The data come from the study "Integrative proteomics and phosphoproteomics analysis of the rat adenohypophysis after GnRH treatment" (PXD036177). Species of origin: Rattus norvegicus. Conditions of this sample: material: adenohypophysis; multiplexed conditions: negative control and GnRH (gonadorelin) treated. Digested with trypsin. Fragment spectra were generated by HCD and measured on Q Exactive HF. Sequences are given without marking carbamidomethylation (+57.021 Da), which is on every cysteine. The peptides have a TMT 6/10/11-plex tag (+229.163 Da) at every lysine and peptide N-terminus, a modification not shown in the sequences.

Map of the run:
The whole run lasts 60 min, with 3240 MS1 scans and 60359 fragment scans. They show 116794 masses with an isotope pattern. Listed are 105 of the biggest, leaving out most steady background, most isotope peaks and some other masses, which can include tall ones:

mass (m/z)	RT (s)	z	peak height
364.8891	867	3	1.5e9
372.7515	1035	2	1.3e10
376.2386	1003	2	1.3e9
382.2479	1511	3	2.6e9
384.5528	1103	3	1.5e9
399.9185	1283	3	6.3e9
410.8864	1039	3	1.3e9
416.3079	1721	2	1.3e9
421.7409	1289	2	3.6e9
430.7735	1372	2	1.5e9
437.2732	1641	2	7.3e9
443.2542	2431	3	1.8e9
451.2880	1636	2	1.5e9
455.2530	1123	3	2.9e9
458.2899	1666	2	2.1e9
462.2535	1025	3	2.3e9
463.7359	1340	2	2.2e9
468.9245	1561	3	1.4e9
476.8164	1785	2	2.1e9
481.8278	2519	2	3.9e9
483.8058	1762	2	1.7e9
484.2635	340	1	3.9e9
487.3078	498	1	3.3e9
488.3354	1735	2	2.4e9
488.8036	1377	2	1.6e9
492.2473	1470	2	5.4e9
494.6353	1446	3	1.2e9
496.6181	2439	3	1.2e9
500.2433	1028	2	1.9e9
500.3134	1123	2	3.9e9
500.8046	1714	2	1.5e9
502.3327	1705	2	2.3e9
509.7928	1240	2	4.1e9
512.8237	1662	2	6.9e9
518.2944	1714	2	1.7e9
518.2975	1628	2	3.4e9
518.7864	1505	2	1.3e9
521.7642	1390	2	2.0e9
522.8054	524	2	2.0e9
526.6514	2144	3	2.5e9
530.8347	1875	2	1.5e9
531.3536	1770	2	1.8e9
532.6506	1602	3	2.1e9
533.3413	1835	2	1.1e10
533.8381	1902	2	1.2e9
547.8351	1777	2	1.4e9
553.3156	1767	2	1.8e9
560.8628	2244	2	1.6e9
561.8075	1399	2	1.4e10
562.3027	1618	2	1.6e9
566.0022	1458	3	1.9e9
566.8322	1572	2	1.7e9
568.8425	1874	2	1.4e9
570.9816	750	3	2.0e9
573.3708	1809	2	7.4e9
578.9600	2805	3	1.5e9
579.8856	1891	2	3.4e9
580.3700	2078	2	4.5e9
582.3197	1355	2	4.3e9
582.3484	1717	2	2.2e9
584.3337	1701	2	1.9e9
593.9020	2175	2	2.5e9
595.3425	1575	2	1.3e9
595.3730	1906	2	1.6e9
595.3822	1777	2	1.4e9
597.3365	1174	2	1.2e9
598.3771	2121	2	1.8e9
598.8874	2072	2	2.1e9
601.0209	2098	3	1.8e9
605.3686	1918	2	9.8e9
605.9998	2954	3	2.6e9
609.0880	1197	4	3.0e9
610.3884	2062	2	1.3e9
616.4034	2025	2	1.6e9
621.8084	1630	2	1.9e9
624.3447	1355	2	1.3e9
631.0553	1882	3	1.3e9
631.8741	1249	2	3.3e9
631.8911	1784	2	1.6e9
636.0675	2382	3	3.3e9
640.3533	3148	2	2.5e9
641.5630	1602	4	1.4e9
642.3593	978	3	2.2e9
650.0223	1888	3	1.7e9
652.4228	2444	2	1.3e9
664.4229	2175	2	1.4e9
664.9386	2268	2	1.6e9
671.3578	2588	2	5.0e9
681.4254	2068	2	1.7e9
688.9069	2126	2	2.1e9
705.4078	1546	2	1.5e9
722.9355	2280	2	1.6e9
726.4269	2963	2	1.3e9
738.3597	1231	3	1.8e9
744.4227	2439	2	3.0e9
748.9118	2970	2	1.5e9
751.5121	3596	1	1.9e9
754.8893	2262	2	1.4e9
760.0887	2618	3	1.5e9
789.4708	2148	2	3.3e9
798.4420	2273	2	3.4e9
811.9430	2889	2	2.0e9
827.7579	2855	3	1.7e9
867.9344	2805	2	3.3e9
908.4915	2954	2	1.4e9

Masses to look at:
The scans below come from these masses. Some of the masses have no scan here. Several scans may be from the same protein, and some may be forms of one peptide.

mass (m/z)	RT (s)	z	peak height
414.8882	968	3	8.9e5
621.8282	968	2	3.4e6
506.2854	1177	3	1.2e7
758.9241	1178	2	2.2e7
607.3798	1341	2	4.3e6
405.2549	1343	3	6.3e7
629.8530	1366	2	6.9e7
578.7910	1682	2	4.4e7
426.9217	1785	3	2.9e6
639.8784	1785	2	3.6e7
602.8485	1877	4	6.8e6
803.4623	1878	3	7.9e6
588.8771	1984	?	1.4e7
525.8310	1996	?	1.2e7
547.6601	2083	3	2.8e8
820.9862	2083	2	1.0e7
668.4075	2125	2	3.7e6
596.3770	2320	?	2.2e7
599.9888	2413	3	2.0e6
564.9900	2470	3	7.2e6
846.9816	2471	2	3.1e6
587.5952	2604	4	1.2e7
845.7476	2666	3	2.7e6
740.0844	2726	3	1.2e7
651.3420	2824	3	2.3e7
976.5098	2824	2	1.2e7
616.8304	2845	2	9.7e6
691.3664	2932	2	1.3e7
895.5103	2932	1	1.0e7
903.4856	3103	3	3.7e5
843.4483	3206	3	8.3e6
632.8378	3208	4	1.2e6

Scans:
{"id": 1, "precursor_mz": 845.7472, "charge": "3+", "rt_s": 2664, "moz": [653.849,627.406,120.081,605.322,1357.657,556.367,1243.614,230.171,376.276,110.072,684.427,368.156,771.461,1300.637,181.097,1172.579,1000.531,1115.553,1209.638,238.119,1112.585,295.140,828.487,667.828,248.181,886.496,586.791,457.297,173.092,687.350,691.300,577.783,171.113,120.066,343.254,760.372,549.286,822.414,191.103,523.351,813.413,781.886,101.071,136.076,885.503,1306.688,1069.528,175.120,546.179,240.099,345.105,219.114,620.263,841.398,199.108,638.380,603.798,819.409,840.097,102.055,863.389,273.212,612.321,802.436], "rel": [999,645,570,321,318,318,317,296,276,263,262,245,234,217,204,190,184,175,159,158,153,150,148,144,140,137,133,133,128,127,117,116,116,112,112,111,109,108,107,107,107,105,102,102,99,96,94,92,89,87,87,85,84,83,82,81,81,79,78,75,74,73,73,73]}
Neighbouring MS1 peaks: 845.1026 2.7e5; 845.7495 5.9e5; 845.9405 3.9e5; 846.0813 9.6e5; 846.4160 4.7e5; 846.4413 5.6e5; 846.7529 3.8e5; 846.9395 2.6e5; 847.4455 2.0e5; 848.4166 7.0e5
Fragment annotation:
mz,ion
120.07,y(1) +T
191.10,y(2) +A
343.25,b(1) +L
457.30,b(2) +N
556.37,b(3) +V
627.41,b(4) +A
684.43,b(5) +G
771.46,b(6) +S
828.49,b(7) +G
885.50,b(8) +G
1000.53,b(9) +D
1115.55,b(10) +D
1172.58,b(11) +G
1243.61,b(12) +A
1300.64,b(13) +G
1357.66,b(14) +G
102.06,y(1)-H2O
173.09,y(2)-H2O
863.39,y(9)-H2O
171.11,internal VA
181.10,internal PT-H2O
199.11,internal PT
219.11,internal FA
345.11,internal GGDD
120.08,F immonium
230.17,cleaved tag
Rank 1: LNVAGSGGDDGAGGPTVAATEGNFAT
ID confidence: almost certain, 99%

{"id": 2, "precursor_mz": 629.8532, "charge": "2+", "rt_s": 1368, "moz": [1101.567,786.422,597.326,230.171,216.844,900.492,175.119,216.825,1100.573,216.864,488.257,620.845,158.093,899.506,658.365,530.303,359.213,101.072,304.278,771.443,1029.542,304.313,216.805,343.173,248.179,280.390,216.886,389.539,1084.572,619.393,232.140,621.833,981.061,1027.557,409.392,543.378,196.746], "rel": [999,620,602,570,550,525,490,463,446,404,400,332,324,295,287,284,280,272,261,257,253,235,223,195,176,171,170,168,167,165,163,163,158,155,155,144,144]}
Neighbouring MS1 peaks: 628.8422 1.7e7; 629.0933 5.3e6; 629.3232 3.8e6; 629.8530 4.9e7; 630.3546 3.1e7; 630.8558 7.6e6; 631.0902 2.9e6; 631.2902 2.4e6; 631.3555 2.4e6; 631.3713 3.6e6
Fragment annotation:
mz,ion
175.12,y(1) +R
232.14,y(2) +G
530.30,y(5) +GLQ
658.37,y(6) +Q
771.44,y(7) +I
900.49,y(8) +E
359.21,b(1) +E
488.26,b(2) +E
786.42,b(5) +IQG
899.51,b(6) +L
1027.56,b(7) +Q
1084.57,b(8) +G
158.09,y(1)-NH3
343.17,y(3)-NH3
620.85,p-H2O^2
101.07,Q immonium
230.17,cleaved tag
Rank 1: EEIQGLQGR
ID confidence: almost certain, 99%

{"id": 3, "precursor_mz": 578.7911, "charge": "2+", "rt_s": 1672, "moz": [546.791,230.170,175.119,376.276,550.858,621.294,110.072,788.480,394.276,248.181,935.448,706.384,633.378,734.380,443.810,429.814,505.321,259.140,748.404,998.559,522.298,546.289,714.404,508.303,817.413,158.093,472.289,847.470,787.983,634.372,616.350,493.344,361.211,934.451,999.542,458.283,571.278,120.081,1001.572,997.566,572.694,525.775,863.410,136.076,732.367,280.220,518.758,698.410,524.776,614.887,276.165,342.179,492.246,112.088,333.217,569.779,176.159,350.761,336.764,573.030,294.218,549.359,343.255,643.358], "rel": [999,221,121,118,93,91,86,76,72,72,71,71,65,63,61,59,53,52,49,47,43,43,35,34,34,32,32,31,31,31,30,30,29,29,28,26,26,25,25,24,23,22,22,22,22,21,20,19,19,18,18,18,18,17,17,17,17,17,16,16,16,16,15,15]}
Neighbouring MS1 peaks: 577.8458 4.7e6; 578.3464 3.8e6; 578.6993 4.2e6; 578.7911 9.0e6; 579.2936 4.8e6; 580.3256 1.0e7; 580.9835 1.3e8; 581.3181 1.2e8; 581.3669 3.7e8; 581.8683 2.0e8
Fragment annotation:
mz,ion
175.12,y(1) +R
276.17,y(2) +T
361.21,b(1) +M
621.29,b(3) +ME
734.38,b(4) +I
158.09,y(1)-NH3
259.14,y(2)-NH3
472.29,y(4)-CH4SO
732.37,y(6)-CH4SO
817.41,b(5)-CH4SO
863.41,b(5)-H2O
333.22,a(1)
706.38,a(4)
546.79,p-CH4SO^2
112.09,R-NH3 immonium
230.17,cleaved tag
Rank 1: MMEIM[+15.9949]TR
ID confidence: highly likely, 90%

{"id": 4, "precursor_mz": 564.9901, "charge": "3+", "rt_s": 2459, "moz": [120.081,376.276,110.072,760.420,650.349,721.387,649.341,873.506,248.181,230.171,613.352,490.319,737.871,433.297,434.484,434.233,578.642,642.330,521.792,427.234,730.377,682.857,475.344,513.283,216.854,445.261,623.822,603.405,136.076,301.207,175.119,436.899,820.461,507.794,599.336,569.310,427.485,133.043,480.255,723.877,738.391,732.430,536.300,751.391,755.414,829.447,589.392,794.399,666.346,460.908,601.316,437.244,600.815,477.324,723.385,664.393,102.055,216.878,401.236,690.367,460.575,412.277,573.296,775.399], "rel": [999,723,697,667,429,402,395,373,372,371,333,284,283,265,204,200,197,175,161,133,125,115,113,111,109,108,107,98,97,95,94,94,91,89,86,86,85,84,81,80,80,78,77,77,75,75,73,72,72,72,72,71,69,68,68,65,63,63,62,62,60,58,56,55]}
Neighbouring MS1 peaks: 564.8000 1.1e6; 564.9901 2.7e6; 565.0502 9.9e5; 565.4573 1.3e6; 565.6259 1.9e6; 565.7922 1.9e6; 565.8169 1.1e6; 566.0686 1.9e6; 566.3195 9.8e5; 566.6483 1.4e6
Fragment annotation:
mz,ion
376.28,y(1) +K
490.32,y(2) +N
650.35,y(3) +C
721.39,y(4) +A
820.46,y(5) +V
445.26,b(2) +NT
613.35,b(4) +PA
760.42,b(5) +F
873.51,b(6) +L
732.43,a(5)
120.08,F immonium
133.04,C(cam) immonium
230.17,cleaved tag
Rank 1: NTPAFLVACNK
ID confidence: almost certain, 99%

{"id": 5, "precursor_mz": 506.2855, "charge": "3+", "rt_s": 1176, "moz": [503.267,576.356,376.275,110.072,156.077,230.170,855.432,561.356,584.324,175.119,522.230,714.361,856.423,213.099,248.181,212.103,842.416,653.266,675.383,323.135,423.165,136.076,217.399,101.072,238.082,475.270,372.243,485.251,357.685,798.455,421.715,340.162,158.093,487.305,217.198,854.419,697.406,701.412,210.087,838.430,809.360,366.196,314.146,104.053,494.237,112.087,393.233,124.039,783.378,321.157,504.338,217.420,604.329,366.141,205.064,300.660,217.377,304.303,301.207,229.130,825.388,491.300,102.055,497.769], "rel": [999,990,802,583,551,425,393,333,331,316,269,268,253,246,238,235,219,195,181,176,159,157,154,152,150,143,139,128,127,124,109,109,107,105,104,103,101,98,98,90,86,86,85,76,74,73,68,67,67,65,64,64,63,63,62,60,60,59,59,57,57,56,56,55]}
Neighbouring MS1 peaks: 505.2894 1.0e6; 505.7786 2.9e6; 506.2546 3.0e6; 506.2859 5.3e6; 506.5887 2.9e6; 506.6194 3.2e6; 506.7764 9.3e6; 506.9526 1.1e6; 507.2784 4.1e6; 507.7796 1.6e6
Fragment annotation:
mz,ion
376.28,y(1) +K
576.36,y(3) +AE
503.27,b(3) +DAS
714.36,b(5) +PN
842.42,b(6) +Q
487.31,y(2)-H2O
485.25,b(3)-H2O
825.39,b(6)-NH3
475.27,a(3)
340.16,internal PNQ
101.07,Q immonium
102.06,E immonium
230.17,cleaved tag
Rank 1: DASPNQVAEK
ID confidence: almost certain, 99%

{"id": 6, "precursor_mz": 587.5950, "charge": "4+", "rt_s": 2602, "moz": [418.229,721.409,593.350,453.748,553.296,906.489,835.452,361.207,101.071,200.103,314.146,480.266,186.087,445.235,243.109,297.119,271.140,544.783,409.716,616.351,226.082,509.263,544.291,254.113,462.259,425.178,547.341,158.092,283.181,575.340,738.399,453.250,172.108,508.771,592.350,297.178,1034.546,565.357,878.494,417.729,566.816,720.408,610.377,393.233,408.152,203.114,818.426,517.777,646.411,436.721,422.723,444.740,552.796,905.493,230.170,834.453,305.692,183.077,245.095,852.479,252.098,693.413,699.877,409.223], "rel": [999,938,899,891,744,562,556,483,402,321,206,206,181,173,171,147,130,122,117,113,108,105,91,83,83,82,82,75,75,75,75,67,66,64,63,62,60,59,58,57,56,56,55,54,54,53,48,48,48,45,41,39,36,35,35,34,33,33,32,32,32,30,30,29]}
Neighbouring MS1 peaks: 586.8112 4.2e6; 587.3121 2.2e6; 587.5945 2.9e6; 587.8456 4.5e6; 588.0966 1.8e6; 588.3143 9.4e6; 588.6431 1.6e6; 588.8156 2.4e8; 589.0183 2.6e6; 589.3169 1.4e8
Fragment annotation:
mz,ion
547.34,y(3) +GNK
646.41,y(4) +V
566.82,b(6)^2
616.35,b(7)^2 +V
738.40,b(9)^2 +PM[+15.9949]
230.17,cleaved tag
Rank 1: VKDTDDVPM[+15.9949]ILVGNK
ID confidence: highly likely, 90%

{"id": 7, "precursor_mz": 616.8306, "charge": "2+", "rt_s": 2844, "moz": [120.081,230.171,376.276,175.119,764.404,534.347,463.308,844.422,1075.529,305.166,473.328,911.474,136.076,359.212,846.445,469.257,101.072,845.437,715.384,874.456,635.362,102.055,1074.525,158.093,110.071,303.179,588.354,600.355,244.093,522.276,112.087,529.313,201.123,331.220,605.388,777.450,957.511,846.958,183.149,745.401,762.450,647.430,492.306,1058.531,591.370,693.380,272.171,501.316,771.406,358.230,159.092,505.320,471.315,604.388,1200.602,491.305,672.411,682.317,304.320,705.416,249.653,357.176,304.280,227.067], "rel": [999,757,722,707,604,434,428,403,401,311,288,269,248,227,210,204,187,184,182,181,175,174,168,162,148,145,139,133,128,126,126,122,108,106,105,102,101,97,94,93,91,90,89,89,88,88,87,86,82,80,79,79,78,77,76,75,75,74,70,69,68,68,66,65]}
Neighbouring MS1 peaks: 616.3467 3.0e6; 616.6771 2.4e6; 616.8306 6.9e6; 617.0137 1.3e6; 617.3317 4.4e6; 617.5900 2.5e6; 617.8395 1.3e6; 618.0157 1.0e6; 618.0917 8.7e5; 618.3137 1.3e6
Fragment annotation:
mz,ion
175.12,y(1) +R
469.26,y(3) +FF
874.46,y(6) +YLE
359.21,b(1) +E
522.28,b(2) +Y
635.36,b(3) +L
764.40,b(4) +E
911.47,b(5) +F
158.09,y(1)-NH3
693.38,y(5)-H2O
331.22,a(1)
102.06,E immonium
112.09,R-NH3 immonium
120.08,F immonium
136.08,Y immonium
230.17,cleaved tag
Rank 1: EYLEFFR
ID confidence: almost certain, 98%

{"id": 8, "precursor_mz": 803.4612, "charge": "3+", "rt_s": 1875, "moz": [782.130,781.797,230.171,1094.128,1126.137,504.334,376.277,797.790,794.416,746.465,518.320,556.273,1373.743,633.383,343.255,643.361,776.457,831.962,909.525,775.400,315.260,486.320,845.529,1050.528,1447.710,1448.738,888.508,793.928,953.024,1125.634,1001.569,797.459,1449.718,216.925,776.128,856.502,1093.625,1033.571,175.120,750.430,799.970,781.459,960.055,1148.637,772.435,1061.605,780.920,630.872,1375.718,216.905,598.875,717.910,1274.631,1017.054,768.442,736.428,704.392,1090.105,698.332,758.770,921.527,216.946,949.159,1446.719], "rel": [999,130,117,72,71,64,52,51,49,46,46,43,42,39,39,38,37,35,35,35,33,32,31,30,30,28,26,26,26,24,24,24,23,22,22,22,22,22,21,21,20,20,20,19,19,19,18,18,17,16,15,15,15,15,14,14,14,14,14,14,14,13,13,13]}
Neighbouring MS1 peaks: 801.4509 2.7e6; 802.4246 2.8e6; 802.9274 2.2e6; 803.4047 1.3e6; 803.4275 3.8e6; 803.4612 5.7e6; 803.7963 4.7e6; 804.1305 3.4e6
Fragment annotation:
mz,ion
376.28,y(1) +K
504.33,y(2) +Q
633.38,y(3) +E
746.47,y(4) +L
845.53,y(5) +V
1061.61,y(7) +SE
1148.64,y(8) +S
1373.74,y(10) +PQ
909.53,y(12)^2 +SK
960.06,y(13)^2 +T
1033.57,y(14)^2 +M[+15.9949]
343.26,b(1) +L
518.32,b(5)^2
630.87,b(7)^2 +PQ
717.91,b(9)^2 +SS
831.96,b(11)^2 +EV
888.51,b(12)^2 +L
953.02,b(13)^2 +E
1017.05,b(14)^2 +Q
1001.57,y(14)-CH4SO^2
315.26,a(1)
782.13,p-CH4SO^3
797.46,p-H2O^3
797.79,p-NH3^3
230.17,cleaved tag
Rank 1: LM[+15.9949]TSKPQSSEVLEQK
ID confidence: almost certain, 99%

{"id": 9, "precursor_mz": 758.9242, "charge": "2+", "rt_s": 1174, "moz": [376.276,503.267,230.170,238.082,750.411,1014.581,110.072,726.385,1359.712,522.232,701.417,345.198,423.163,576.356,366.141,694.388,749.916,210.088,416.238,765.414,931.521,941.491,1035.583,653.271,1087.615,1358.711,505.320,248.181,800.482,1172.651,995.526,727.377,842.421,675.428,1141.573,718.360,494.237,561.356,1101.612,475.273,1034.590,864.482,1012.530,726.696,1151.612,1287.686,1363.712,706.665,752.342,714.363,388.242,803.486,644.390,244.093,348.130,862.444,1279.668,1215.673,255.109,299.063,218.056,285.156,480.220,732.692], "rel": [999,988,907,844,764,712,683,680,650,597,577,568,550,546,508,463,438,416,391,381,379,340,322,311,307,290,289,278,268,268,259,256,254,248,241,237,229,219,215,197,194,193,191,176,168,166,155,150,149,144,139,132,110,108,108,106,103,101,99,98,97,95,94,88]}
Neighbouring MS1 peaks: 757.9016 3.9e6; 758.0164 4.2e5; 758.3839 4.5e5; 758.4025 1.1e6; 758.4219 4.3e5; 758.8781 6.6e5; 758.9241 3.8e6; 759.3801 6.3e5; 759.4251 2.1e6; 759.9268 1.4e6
The same neutral mass as scan 5, in a different charge state and at about the same time. Shared peaks include scan 5's b(3), b(5), b(6), y(1) and y(3).
Fragment annotation:
mz,ion
376.28,y(1) +K
505.32,y(2) +E
576.36,y(3) +A
675.43,y(4) +V
803.49,y(5) +Q
1014.58,y(7) +PN
1101.61,y(8) +S
1172.65,y(9) +A
345.20,b(1) +D
416.24,b(2) +A
503.27,b(3) +S
714.36,b(5) +PN
842.42,b(6) +Q
941.49,b(7) +V
1012.53,b(8) +A
1141.57,b(9) +E
388.24,a(2)
475.27,a(3)
749.92,p-H2O^2
750.41,p-NH3^2
230.17,cleaved tag
Rank 1: DASPNQVAEK
ID confidence: almost certain, 99%

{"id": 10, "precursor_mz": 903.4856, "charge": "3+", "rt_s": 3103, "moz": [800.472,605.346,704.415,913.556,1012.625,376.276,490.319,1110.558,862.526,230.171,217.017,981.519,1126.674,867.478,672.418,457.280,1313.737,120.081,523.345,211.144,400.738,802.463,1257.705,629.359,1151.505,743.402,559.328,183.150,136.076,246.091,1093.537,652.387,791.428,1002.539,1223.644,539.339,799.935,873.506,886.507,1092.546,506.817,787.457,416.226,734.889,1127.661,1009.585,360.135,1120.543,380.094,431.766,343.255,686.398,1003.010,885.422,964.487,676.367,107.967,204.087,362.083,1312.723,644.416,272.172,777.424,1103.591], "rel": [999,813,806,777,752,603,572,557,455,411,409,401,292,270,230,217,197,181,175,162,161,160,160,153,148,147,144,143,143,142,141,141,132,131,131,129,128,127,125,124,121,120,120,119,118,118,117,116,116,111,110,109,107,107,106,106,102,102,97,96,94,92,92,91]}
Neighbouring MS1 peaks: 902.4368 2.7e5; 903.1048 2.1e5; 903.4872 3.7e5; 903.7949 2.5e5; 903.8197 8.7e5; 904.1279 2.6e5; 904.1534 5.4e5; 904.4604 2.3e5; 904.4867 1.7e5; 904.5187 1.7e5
Fragment annotation:
mz,ion
376.28,y(1) +K
490.32,y(2) +N
605.35,y(3) +D
704.42,y(4) +V
867.48,y(5) +Y
981.52,y(6) +N
1110.56,y(7) +E
1223.64,y(8) +I
343.26,b(1) +L
559.33,b(3) +ES
672.42,b(4) +L
800.47,b(5) +Q
913.56,b(6) +L
1012.63,b(7) +V
1126.67,b(8) +N
1257.71,b(9) +M
686.40,y(4)-H2O
964.49,y(6)-NH3
1092.55,y(7)-H2O
1093.54,y(7)-NH3
644.42,a(4)
246.09,internal NM
360.14,internal NMN
136.08,Y immonium
230.17,cleaved tag
Rank 1: LESLQLVNMNNIENYVDNK
ID confidence: almost certain, 99%

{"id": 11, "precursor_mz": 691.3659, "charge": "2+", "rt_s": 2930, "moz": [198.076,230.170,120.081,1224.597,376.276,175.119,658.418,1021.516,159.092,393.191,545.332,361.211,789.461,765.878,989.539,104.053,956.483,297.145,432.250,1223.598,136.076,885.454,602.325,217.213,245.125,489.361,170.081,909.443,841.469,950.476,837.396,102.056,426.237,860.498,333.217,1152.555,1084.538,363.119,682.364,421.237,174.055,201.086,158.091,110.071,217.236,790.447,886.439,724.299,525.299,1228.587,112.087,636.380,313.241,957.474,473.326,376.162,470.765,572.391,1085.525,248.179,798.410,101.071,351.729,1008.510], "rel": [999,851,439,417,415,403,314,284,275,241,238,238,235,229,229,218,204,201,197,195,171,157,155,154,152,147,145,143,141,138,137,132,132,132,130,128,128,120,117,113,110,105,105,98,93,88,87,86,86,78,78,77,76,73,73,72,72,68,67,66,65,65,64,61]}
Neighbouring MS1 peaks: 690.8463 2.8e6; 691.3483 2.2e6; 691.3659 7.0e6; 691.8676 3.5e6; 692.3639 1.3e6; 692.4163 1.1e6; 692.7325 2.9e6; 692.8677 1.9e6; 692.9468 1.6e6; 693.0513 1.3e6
Fragment annotation:
mz,ion
175.12,y(1) +R
393.19,y(3) +MS
297.15,y(5)^2 +AE
724.30,y(6) +M
837.40,y(7) +L
950.48,y(8) +L
1021.52,y(9) +A
361.21,b(1) +M
432.25,b(2) +A
545.33,b(3) +L
658.42,b(4) +L
789.46,b(5) +M
860.50,b(6) +A
989.54,b(7) +E
158.09,y(1)-NH3
245.13,y(2)-NH3
376.16,y(3)-NH3
333.22,a(1)
682.36,p-H2O^2
102.06,E immonium
104.05,M immonium
112.09,R-NH3 immonium
230.17,cleaved tag
Rank 1: MALLMAEMSR
ID confidence: almost certain, 99%

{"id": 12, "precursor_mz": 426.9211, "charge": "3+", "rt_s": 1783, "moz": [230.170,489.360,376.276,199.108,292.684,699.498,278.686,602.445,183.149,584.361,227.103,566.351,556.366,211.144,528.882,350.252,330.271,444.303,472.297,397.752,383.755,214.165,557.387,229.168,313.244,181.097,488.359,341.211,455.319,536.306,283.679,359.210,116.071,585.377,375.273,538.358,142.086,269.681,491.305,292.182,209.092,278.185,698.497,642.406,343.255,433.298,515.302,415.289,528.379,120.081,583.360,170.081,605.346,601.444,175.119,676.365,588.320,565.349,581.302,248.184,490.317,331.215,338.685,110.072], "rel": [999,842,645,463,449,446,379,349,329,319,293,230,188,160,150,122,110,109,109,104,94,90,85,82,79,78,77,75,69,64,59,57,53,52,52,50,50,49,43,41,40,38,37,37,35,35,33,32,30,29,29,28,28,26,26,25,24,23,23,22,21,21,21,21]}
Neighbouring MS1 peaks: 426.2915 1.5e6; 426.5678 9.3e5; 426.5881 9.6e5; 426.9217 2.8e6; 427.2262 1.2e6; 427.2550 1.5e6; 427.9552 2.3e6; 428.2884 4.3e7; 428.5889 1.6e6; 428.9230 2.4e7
Fragment annotation:
mz,ion
376.28,y(1) +K
536.31,y(2) +C
359.21,b(1) +E
472.30,b(2) +I
585.38,b(3) +L
642.41,b(4) +G
676.37,y(4)-H2O
338.69,y(4)-H2O^2
331.22,a(1)
444.30,a(2)
557.39,a(3)
230.17,cleaved tag
Rank 1: EILGTCK
ID confidence: highly likely, 90%

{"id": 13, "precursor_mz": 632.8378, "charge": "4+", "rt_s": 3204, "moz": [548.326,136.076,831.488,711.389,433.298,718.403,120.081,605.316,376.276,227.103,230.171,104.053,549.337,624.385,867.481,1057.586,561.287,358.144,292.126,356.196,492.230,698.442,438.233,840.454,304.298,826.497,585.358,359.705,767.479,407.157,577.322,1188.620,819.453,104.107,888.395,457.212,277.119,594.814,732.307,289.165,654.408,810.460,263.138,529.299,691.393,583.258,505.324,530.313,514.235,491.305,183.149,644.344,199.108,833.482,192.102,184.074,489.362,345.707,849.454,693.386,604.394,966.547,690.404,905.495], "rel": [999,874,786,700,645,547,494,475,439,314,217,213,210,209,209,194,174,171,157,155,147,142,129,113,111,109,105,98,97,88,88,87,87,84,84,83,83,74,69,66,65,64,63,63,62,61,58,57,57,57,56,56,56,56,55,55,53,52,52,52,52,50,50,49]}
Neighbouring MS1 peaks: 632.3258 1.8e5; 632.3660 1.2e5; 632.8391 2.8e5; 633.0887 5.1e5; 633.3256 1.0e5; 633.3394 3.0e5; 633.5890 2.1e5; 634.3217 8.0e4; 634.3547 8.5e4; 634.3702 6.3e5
Fragment annotation:
mz,ion
376.28,y(1) +K
433.30,y(2) +G
548.33,y(3) +N[+0.9840]
711.39,y(4) +Y
356.20,y(4)^2
810.46,y(5) +V
867.48,y(6) +G
966.55,y(7) +V
492.23,b(2) +DM[+15.9949]
605.32,b(3) +I
718.40,b(4) +I
831.49,b(5) +L
1057.59,b(7) +PE
1188.62,b(8) +M
530.31,y(3)-H2O
654.41,b(4)-CH4SO
577.32,a(3)
690.40,a(4)
199.11,internal PE-CO
227.10,internal PE
263.14,internal VY
358.14,internal PEM
457.21,internal PEMV
514.24,internal PEMVG
104.05,M immonium
136.08,Y immonium
230.17,cleaved tag
Rank 1: DM[+15.9949]IILPEMVGSMVGVYN[+0.9840]GK
ID confidence: almost certain, 99%

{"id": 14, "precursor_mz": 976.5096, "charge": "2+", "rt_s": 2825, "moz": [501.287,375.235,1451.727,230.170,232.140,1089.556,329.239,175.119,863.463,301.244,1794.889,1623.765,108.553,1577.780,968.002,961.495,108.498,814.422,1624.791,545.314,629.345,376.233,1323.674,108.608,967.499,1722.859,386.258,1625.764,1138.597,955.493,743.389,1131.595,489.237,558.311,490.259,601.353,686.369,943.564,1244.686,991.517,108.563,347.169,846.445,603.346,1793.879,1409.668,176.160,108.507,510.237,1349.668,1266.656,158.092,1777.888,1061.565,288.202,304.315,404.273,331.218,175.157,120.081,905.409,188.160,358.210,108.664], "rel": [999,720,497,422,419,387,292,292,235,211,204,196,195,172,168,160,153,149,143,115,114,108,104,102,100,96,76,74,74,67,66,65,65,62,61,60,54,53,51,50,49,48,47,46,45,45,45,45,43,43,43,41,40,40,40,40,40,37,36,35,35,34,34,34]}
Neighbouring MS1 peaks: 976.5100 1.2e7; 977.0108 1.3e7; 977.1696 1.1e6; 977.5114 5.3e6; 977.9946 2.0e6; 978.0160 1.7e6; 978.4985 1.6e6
Fragment annotation:
mz,ion
175.12,y(1) +R
288.20,y(2) +L
375.24,y(3) +S
490.26,y(4) +D
603.35,y(5) +L
863.46,y(7) +PY
991.52,y(8) +Q
1138.60,y(9) +F
1266.66,y(11) +GA
1323.67,y(12) +G
1451.73,y(14) +GA
1623.77,y(16) +GD
329.24,b(1) +V
386.26,b(2) +G
501.29,b(3) +D
558.31,b(4) +G
629.35,b(5) +A
686.37,b(6) +G
743.39,b(7) +G
814.42,b(8) +A
961.50,b(9) +F
1089.56,b(10) +Q
1349.67,b(12) +PY
1577.78,b(14) +LD
1777.89,b(16) +SL
158.09,y(1)-NH3
358.21,y(3)-NH3
846.45,y(7)-NH3
301.24,a(1)
601.35,a(5)
1061.57,a(10)
967.50,p-H2O^2
968.00,p-NH3^2
347.17,internal AFQ
489.24,internal PYLD
120.08,F immonium
230.17,cleaved tag
Rank 1: VGDGAGGAFQPYLDSLR
ID confidence: almost certain, 99%

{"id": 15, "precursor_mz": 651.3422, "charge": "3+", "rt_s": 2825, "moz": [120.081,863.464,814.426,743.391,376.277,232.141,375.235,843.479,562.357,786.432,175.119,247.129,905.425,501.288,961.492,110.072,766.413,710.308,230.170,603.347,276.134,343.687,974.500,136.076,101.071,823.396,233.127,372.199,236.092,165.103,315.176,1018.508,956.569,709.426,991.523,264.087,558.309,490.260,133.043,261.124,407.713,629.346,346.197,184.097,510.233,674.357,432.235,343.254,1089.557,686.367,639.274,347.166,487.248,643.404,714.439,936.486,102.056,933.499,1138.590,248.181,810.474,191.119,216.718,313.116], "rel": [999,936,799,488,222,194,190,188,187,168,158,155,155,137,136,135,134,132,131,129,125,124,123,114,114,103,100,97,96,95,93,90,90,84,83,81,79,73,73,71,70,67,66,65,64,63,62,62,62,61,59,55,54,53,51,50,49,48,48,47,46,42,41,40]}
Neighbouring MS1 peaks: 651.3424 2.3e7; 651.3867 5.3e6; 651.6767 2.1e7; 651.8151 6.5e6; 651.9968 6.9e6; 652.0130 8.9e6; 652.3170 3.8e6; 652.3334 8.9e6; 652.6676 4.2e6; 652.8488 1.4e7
The same neutral mass as scan 14, in a different charge state and at about the same time. Recurring here: scan 14's b(10), y(1), y(3), y(4), y(5), y(7), y(8) and y(9).
Fragment annotation:
mz,ion
175.12,y(1) +R
375.24,y(3) +SL
490.26,y(4) +D
603.35,y(5) +L
766.41,y(6) +Y
863.46,y(7) +P
432.24,y(7)^2
991.52,y(8) +Q
1138.59,y(9) +F
501.29,b(3) +VGD
558.31,b(4) +G
629.35,b(5) +A
686.37,b(6) +G
743.39,b(7) +G
814.43,b(8) +A
961.49,b(9) +F
1089.56,b(10) +Q
974.50,y(8)-NH3
786.43,a(8)
933.50,a(9)
233.13,internal PY-CO
261.12,internal PY
276.13,internal FQ
101.07,Q immonium
120.08,F immonium
136.08,Y immonium
230.17,cleaved tag
Rank 1: VGDGAGGAFQPYLDSLR
ID confidence: almost certain, 99%

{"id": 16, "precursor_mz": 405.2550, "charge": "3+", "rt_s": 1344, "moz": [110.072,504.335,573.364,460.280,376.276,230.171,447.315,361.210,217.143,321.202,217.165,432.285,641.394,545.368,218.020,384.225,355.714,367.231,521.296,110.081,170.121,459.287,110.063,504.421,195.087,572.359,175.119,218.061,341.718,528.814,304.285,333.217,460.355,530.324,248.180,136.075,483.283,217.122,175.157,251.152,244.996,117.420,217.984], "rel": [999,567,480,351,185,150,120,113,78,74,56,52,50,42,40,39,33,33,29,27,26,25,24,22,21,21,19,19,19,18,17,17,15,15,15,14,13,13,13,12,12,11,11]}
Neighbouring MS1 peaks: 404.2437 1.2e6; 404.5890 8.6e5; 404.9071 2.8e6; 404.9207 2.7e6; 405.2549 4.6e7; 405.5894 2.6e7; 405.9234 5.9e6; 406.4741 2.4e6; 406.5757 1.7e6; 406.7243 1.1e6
Fragment annotation:
mz,ion
376.28,y(1) +K
447.32,y(2) +A
504.34,y(3) +G
641.39,y(4) +H
321.20,y(4)^2
361.21,b(1) +M
460.28,b(2) +V
573.36,b(3) +L
355.71,b(4)^2 +H
384.23,b(5)^2 +G
333.22,a(1)
432.29,a(2)
545.37,a(3)
195.09,internal HG
251.15,internal LH
110.07,H immonium
230.17,cleaved tag
Rank 1: MVLHGAK
ID confidence: almost certain, 99%

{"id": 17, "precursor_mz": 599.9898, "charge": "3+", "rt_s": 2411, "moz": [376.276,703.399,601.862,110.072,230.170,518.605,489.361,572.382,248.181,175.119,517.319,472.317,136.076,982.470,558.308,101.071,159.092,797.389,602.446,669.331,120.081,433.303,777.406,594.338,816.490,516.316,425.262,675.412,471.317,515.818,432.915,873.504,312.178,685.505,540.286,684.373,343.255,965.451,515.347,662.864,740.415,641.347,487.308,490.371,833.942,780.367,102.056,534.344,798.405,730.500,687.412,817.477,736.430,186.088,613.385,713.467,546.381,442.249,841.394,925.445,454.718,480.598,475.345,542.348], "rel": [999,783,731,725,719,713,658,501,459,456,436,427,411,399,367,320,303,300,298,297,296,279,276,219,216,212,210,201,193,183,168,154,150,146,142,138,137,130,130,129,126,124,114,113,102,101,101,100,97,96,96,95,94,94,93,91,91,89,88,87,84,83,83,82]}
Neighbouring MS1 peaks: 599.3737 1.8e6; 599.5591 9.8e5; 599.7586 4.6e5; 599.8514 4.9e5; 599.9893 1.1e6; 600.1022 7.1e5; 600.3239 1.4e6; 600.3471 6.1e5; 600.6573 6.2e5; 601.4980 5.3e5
Fragment annotation:
mz,ion
175.12,y(1) +R
312.18,y(2) +H
425.26,y(3) +I
540.29,y(4) +D
669.33,y(5) +E
797.39,y(6) +Q
925.45,y(7) +Q
982.47,y(8) +G
343.26,b(1) +L
517.32,b(3) +SS
703.40,b(4) +W
873.50,b(6) +LG
780.37,y(6)-NH3
454.72,y(7)-NH3^2
965.45,y(8)-NH3
101.07,Q immonium
102.06,E immonium
110.07,H immonium
159.09,W immonium
230.17,cleaved tag
Rank 1: LSSWLGQQEDIHR
ID confidence: almost certain, 99%

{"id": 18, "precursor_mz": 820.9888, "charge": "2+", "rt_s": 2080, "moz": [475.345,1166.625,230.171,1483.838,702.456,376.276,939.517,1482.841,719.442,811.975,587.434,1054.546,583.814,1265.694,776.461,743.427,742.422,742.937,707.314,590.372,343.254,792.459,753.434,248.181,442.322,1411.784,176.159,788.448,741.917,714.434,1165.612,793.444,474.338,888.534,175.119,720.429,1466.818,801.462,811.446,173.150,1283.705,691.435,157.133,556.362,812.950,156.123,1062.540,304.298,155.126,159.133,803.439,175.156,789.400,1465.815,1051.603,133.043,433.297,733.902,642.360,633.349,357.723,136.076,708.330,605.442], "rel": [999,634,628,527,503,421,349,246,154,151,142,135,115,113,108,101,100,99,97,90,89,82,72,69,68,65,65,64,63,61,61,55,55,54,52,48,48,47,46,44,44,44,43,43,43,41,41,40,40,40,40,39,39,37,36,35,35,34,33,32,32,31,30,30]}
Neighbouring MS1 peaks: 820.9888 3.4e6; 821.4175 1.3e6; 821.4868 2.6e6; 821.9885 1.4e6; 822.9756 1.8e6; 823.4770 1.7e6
Fragment annotation:
mz,ion
376.28,y(1) +K
475.35,y(2) +V
590.37,y(3) +D
753.43,y(4) +Y
939.52,y(5) +W
1054.55,y(6) +D
587.43,b(1) +K
702.46,b(2) +D
888.53,b(3) +W
1051.60,b(4) +Y
1166.63,b(5) +D
583.81,b(5)^2
1265.69,b(6) +V
633.35,b(6)^2
811.98,p-H2O^2
136.08,Y immonium
230.17,cleaved tag
Rank 1: KDWYDVK
ID confidence: almost certain, 99%

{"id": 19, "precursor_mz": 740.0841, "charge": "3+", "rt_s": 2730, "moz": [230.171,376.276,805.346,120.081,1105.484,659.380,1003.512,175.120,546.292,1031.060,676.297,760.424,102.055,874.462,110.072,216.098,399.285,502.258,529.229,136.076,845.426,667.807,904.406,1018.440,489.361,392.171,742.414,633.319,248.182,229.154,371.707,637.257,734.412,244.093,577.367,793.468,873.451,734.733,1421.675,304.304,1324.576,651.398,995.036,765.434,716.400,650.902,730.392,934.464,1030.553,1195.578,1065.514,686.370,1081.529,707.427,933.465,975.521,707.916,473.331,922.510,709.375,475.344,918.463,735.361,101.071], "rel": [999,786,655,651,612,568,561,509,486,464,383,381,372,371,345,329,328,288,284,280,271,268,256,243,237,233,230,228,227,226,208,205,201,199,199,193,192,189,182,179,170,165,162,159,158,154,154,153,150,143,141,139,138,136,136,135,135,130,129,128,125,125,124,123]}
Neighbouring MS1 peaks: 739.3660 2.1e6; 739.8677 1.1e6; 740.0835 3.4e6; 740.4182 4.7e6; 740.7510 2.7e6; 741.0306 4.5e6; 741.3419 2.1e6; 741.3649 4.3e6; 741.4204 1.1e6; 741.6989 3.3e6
Fragment annotation:
mz,ion
175.12,y(1) +R
633.32,y(5)
918.46,y(8) +LGD
1065.51,y(9) +F
1421.68,y(12) +PMQ
399.29,b(3)^2 +PIK
577.37,b(6)^2 +PMQ
650.90,b(7)^2 +F
707.43,b(8)^2 +L
793.47,b(10)^2 +GD
922.51,b(12)^2 +EE
734.41,p-NH3^3
101.07,Q immonium
102.06,E immonium
120.08,F immonium
230.17,cleaved tag
651.40,b(7)^2 iso1
Rank 1: PIKPMQFLGDEETVR
ID confidence: almost certain, 99%

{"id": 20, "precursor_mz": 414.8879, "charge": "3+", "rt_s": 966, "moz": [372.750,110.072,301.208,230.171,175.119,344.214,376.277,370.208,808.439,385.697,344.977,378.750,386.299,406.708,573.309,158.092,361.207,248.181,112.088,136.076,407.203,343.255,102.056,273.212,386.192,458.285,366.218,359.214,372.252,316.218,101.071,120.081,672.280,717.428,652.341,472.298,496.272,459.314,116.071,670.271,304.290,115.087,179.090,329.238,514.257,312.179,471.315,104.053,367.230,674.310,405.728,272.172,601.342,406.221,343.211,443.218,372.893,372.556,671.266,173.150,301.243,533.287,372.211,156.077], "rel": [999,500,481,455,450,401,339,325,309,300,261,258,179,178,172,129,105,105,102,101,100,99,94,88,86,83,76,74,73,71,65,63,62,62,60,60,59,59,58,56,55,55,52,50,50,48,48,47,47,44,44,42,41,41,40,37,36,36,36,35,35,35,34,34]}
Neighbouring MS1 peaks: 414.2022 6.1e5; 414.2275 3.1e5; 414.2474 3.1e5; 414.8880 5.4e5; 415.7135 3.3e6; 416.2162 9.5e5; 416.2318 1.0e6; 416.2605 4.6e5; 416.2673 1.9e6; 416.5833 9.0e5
Fragment annotation:
mz,ion
175.12,y(1) +R
312.18,y(2) +H
443.22,y(3) +M
514.26,y(4) +A
343.26,b(1) +I
472.30,b(2) +E
601.34,b(3) +E
158.09,y(1)-NH3
101.07,Q immonium
102.06,E immonium
104.05,M immonium
110.07,H immonium
112.09,R-NH3 immonium
230.17,cleaved tag
Rank 1: IEEQAMHR
ID confidence: almost certain, 99%

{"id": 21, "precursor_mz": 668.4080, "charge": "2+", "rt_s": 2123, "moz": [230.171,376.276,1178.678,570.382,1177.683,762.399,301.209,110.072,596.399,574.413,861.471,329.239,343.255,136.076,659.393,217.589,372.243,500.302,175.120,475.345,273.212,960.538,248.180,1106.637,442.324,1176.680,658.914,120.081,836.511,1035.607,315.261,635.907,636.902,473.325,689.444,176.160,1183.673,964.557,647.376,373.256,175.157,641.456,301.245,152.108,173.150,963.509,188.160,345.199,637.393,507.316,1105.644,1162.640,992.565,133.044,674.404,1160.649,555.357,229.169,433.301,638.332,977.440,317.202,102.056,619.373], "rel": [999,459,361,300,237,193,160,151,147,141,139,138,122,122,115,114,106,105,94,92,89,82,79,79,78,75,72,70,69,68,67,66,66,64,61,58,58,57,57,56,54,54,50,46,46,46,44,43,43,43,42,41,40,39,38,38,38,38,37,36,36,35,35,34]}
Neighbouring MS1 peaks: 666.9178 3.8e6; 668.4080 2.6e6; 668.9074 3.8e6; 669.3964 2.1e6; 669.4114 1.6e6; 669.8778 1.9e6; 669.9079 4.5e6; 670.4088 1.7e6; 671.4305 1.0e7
Fragment annotation:
mz,ion
376.28,y(1) +K
475.35,y(2) +V
574.41,y(3) +V
689.44,y(4) +D
836.51,y(5) +F
964.56,y(6) +Q
1035.61,y(7) +A
301.21,b(1) +A
372.24,b(2) +A
500.30,b(3) +Q
647.38,b(4) +F
762.40,b(5) +D
861.47,b(6) +V
960.54,b(7) +V
273.21,a(1)
659.39,p-H2O^2
120.08,F immonium
230.17,cleaved tag
Rank 1: AAQFDVVK
ID confidence: almost certain, 99%

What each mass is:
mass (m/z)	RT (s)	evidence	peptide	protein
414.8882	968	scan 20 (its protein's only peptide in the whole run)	IEEQAMHR	Tex16 (rests on one peptide)
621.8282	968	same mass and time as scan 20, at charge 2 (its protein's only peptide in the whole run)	IEEQAMHR	Tex16 (rests on one peptide)
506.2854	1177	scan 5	DASPNQVAEK	Emc8
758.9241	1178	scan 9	DASPNQVAEK	Emc8
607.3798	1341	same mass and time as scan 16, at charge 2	MVLHGAK	Emc8
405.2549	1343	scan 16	MVLHGAK	Emc8
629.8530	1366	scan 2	EEIQGLQGR	Fgl2
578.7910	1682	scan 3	MMEIM[+15.9949]TR	Rps3a
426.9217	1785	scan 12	EILGTCK	Vcl
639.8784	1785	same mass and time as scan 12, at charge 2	EILGTCK	Vcl
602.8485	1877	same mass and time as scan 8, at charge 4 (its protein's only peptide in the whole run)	LM[+15.9949]TSKPQSSEVLEQK	Ndufv3 (rests on one peptide)
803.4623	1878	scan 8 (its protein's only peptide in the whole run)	LM[+15.9949]TSKPQSSEVLEQK	Ndufv3 (rests on one peptide)
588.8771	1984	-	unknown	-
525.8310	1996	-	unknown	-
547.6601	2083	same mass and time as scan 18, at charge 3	KDWYDVK	Rps3a
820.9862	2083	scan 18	KDWYDVK	Rps3a
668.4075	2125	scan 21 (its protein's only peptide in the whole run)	AAQFDVVK	Polr3b (rests on one peptide)
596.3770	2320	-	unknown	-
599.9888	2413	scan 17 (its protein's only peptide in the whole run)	LSSWLGQQEDIHR	Pnpla7 (rests on one peptide)
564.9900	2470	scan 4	NTPAFLVACNK	Signal recognition particle receptor subunit beta (Q7TP24)
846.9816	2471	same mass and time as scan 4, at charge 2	NTPAFLVACNK	Signal recognition particle receptor subunit beta (Q7TP24)
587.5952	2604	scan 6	VKDTDDVPM[+15.9949]ILVGNK	Rap1b
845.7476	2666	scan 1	LNVAGSGGDDGAGGPTVAATEGNFAT	Zbtb7a
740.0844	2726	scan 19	PIKPMQFLGDEETVR	Pgam1
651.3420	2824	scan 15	VGDGAGGAFQPYLDSLR	Signal recognition particle receptor subunit beta (Q7TP24)
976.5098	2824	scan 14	VGDGAGGAFQPYLDSLR	Signal recognition particle receptor subunit beta (Q7TP24)
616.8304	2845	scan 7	EYLEFFR	Zbtb7a
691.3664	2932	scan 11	MALLMAEMSR	Vcl
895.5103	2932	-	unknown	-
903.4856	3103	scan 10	LESLQLVNMNNIENYVDNK	Fgl2
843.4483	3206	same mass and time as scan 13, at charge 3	DM[+15.9949]IILPEMVGSMVGVYN[+0.9840]GK	Rps15
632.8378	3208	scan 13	DM[+15.9949]IILPEMVGSMVGVYN[+0.9840]GK	Rps15

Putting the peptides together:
- Scans 1 and 7: 2 peptides of Zinc finger and BTB domain-containing protein 7A (Zbtb7a, Q9QZ48). These scans cover residues 159-165 and 544-569 of its 569 residues.
- Scans 2 and 10: 2 peptides of Fibrinogen-like 2 (Fgl2, A6K5C1). These scans cover residues 139-166 of its 429 residues.
- Scans 3 and 18: 2 peptides of Small ribosomal subunit protein eS1 (Rps3a, P49242). These scans cover residues 28-34 and 168-174 of its 264 residues.
- Scans 4, 14 and 15: 2 peptides of Signal recognition particle receptor subunit beta (Q7TP24). These scans cover residues 720-736 and 880-890 of its 980 residues.
- Scans 5, 9 and 16: 2 peptides of ER membrane protein complex subunit 8 (Emc8, Q5FVL2). These scans cover residues 14-20 and 98-107 of its 207 residues.
- Scans 11 and 12: 2 peptides of Vinculin (Vcl, P85972). These scans cover residues 320-326 and 926-935 of its 1066 residues.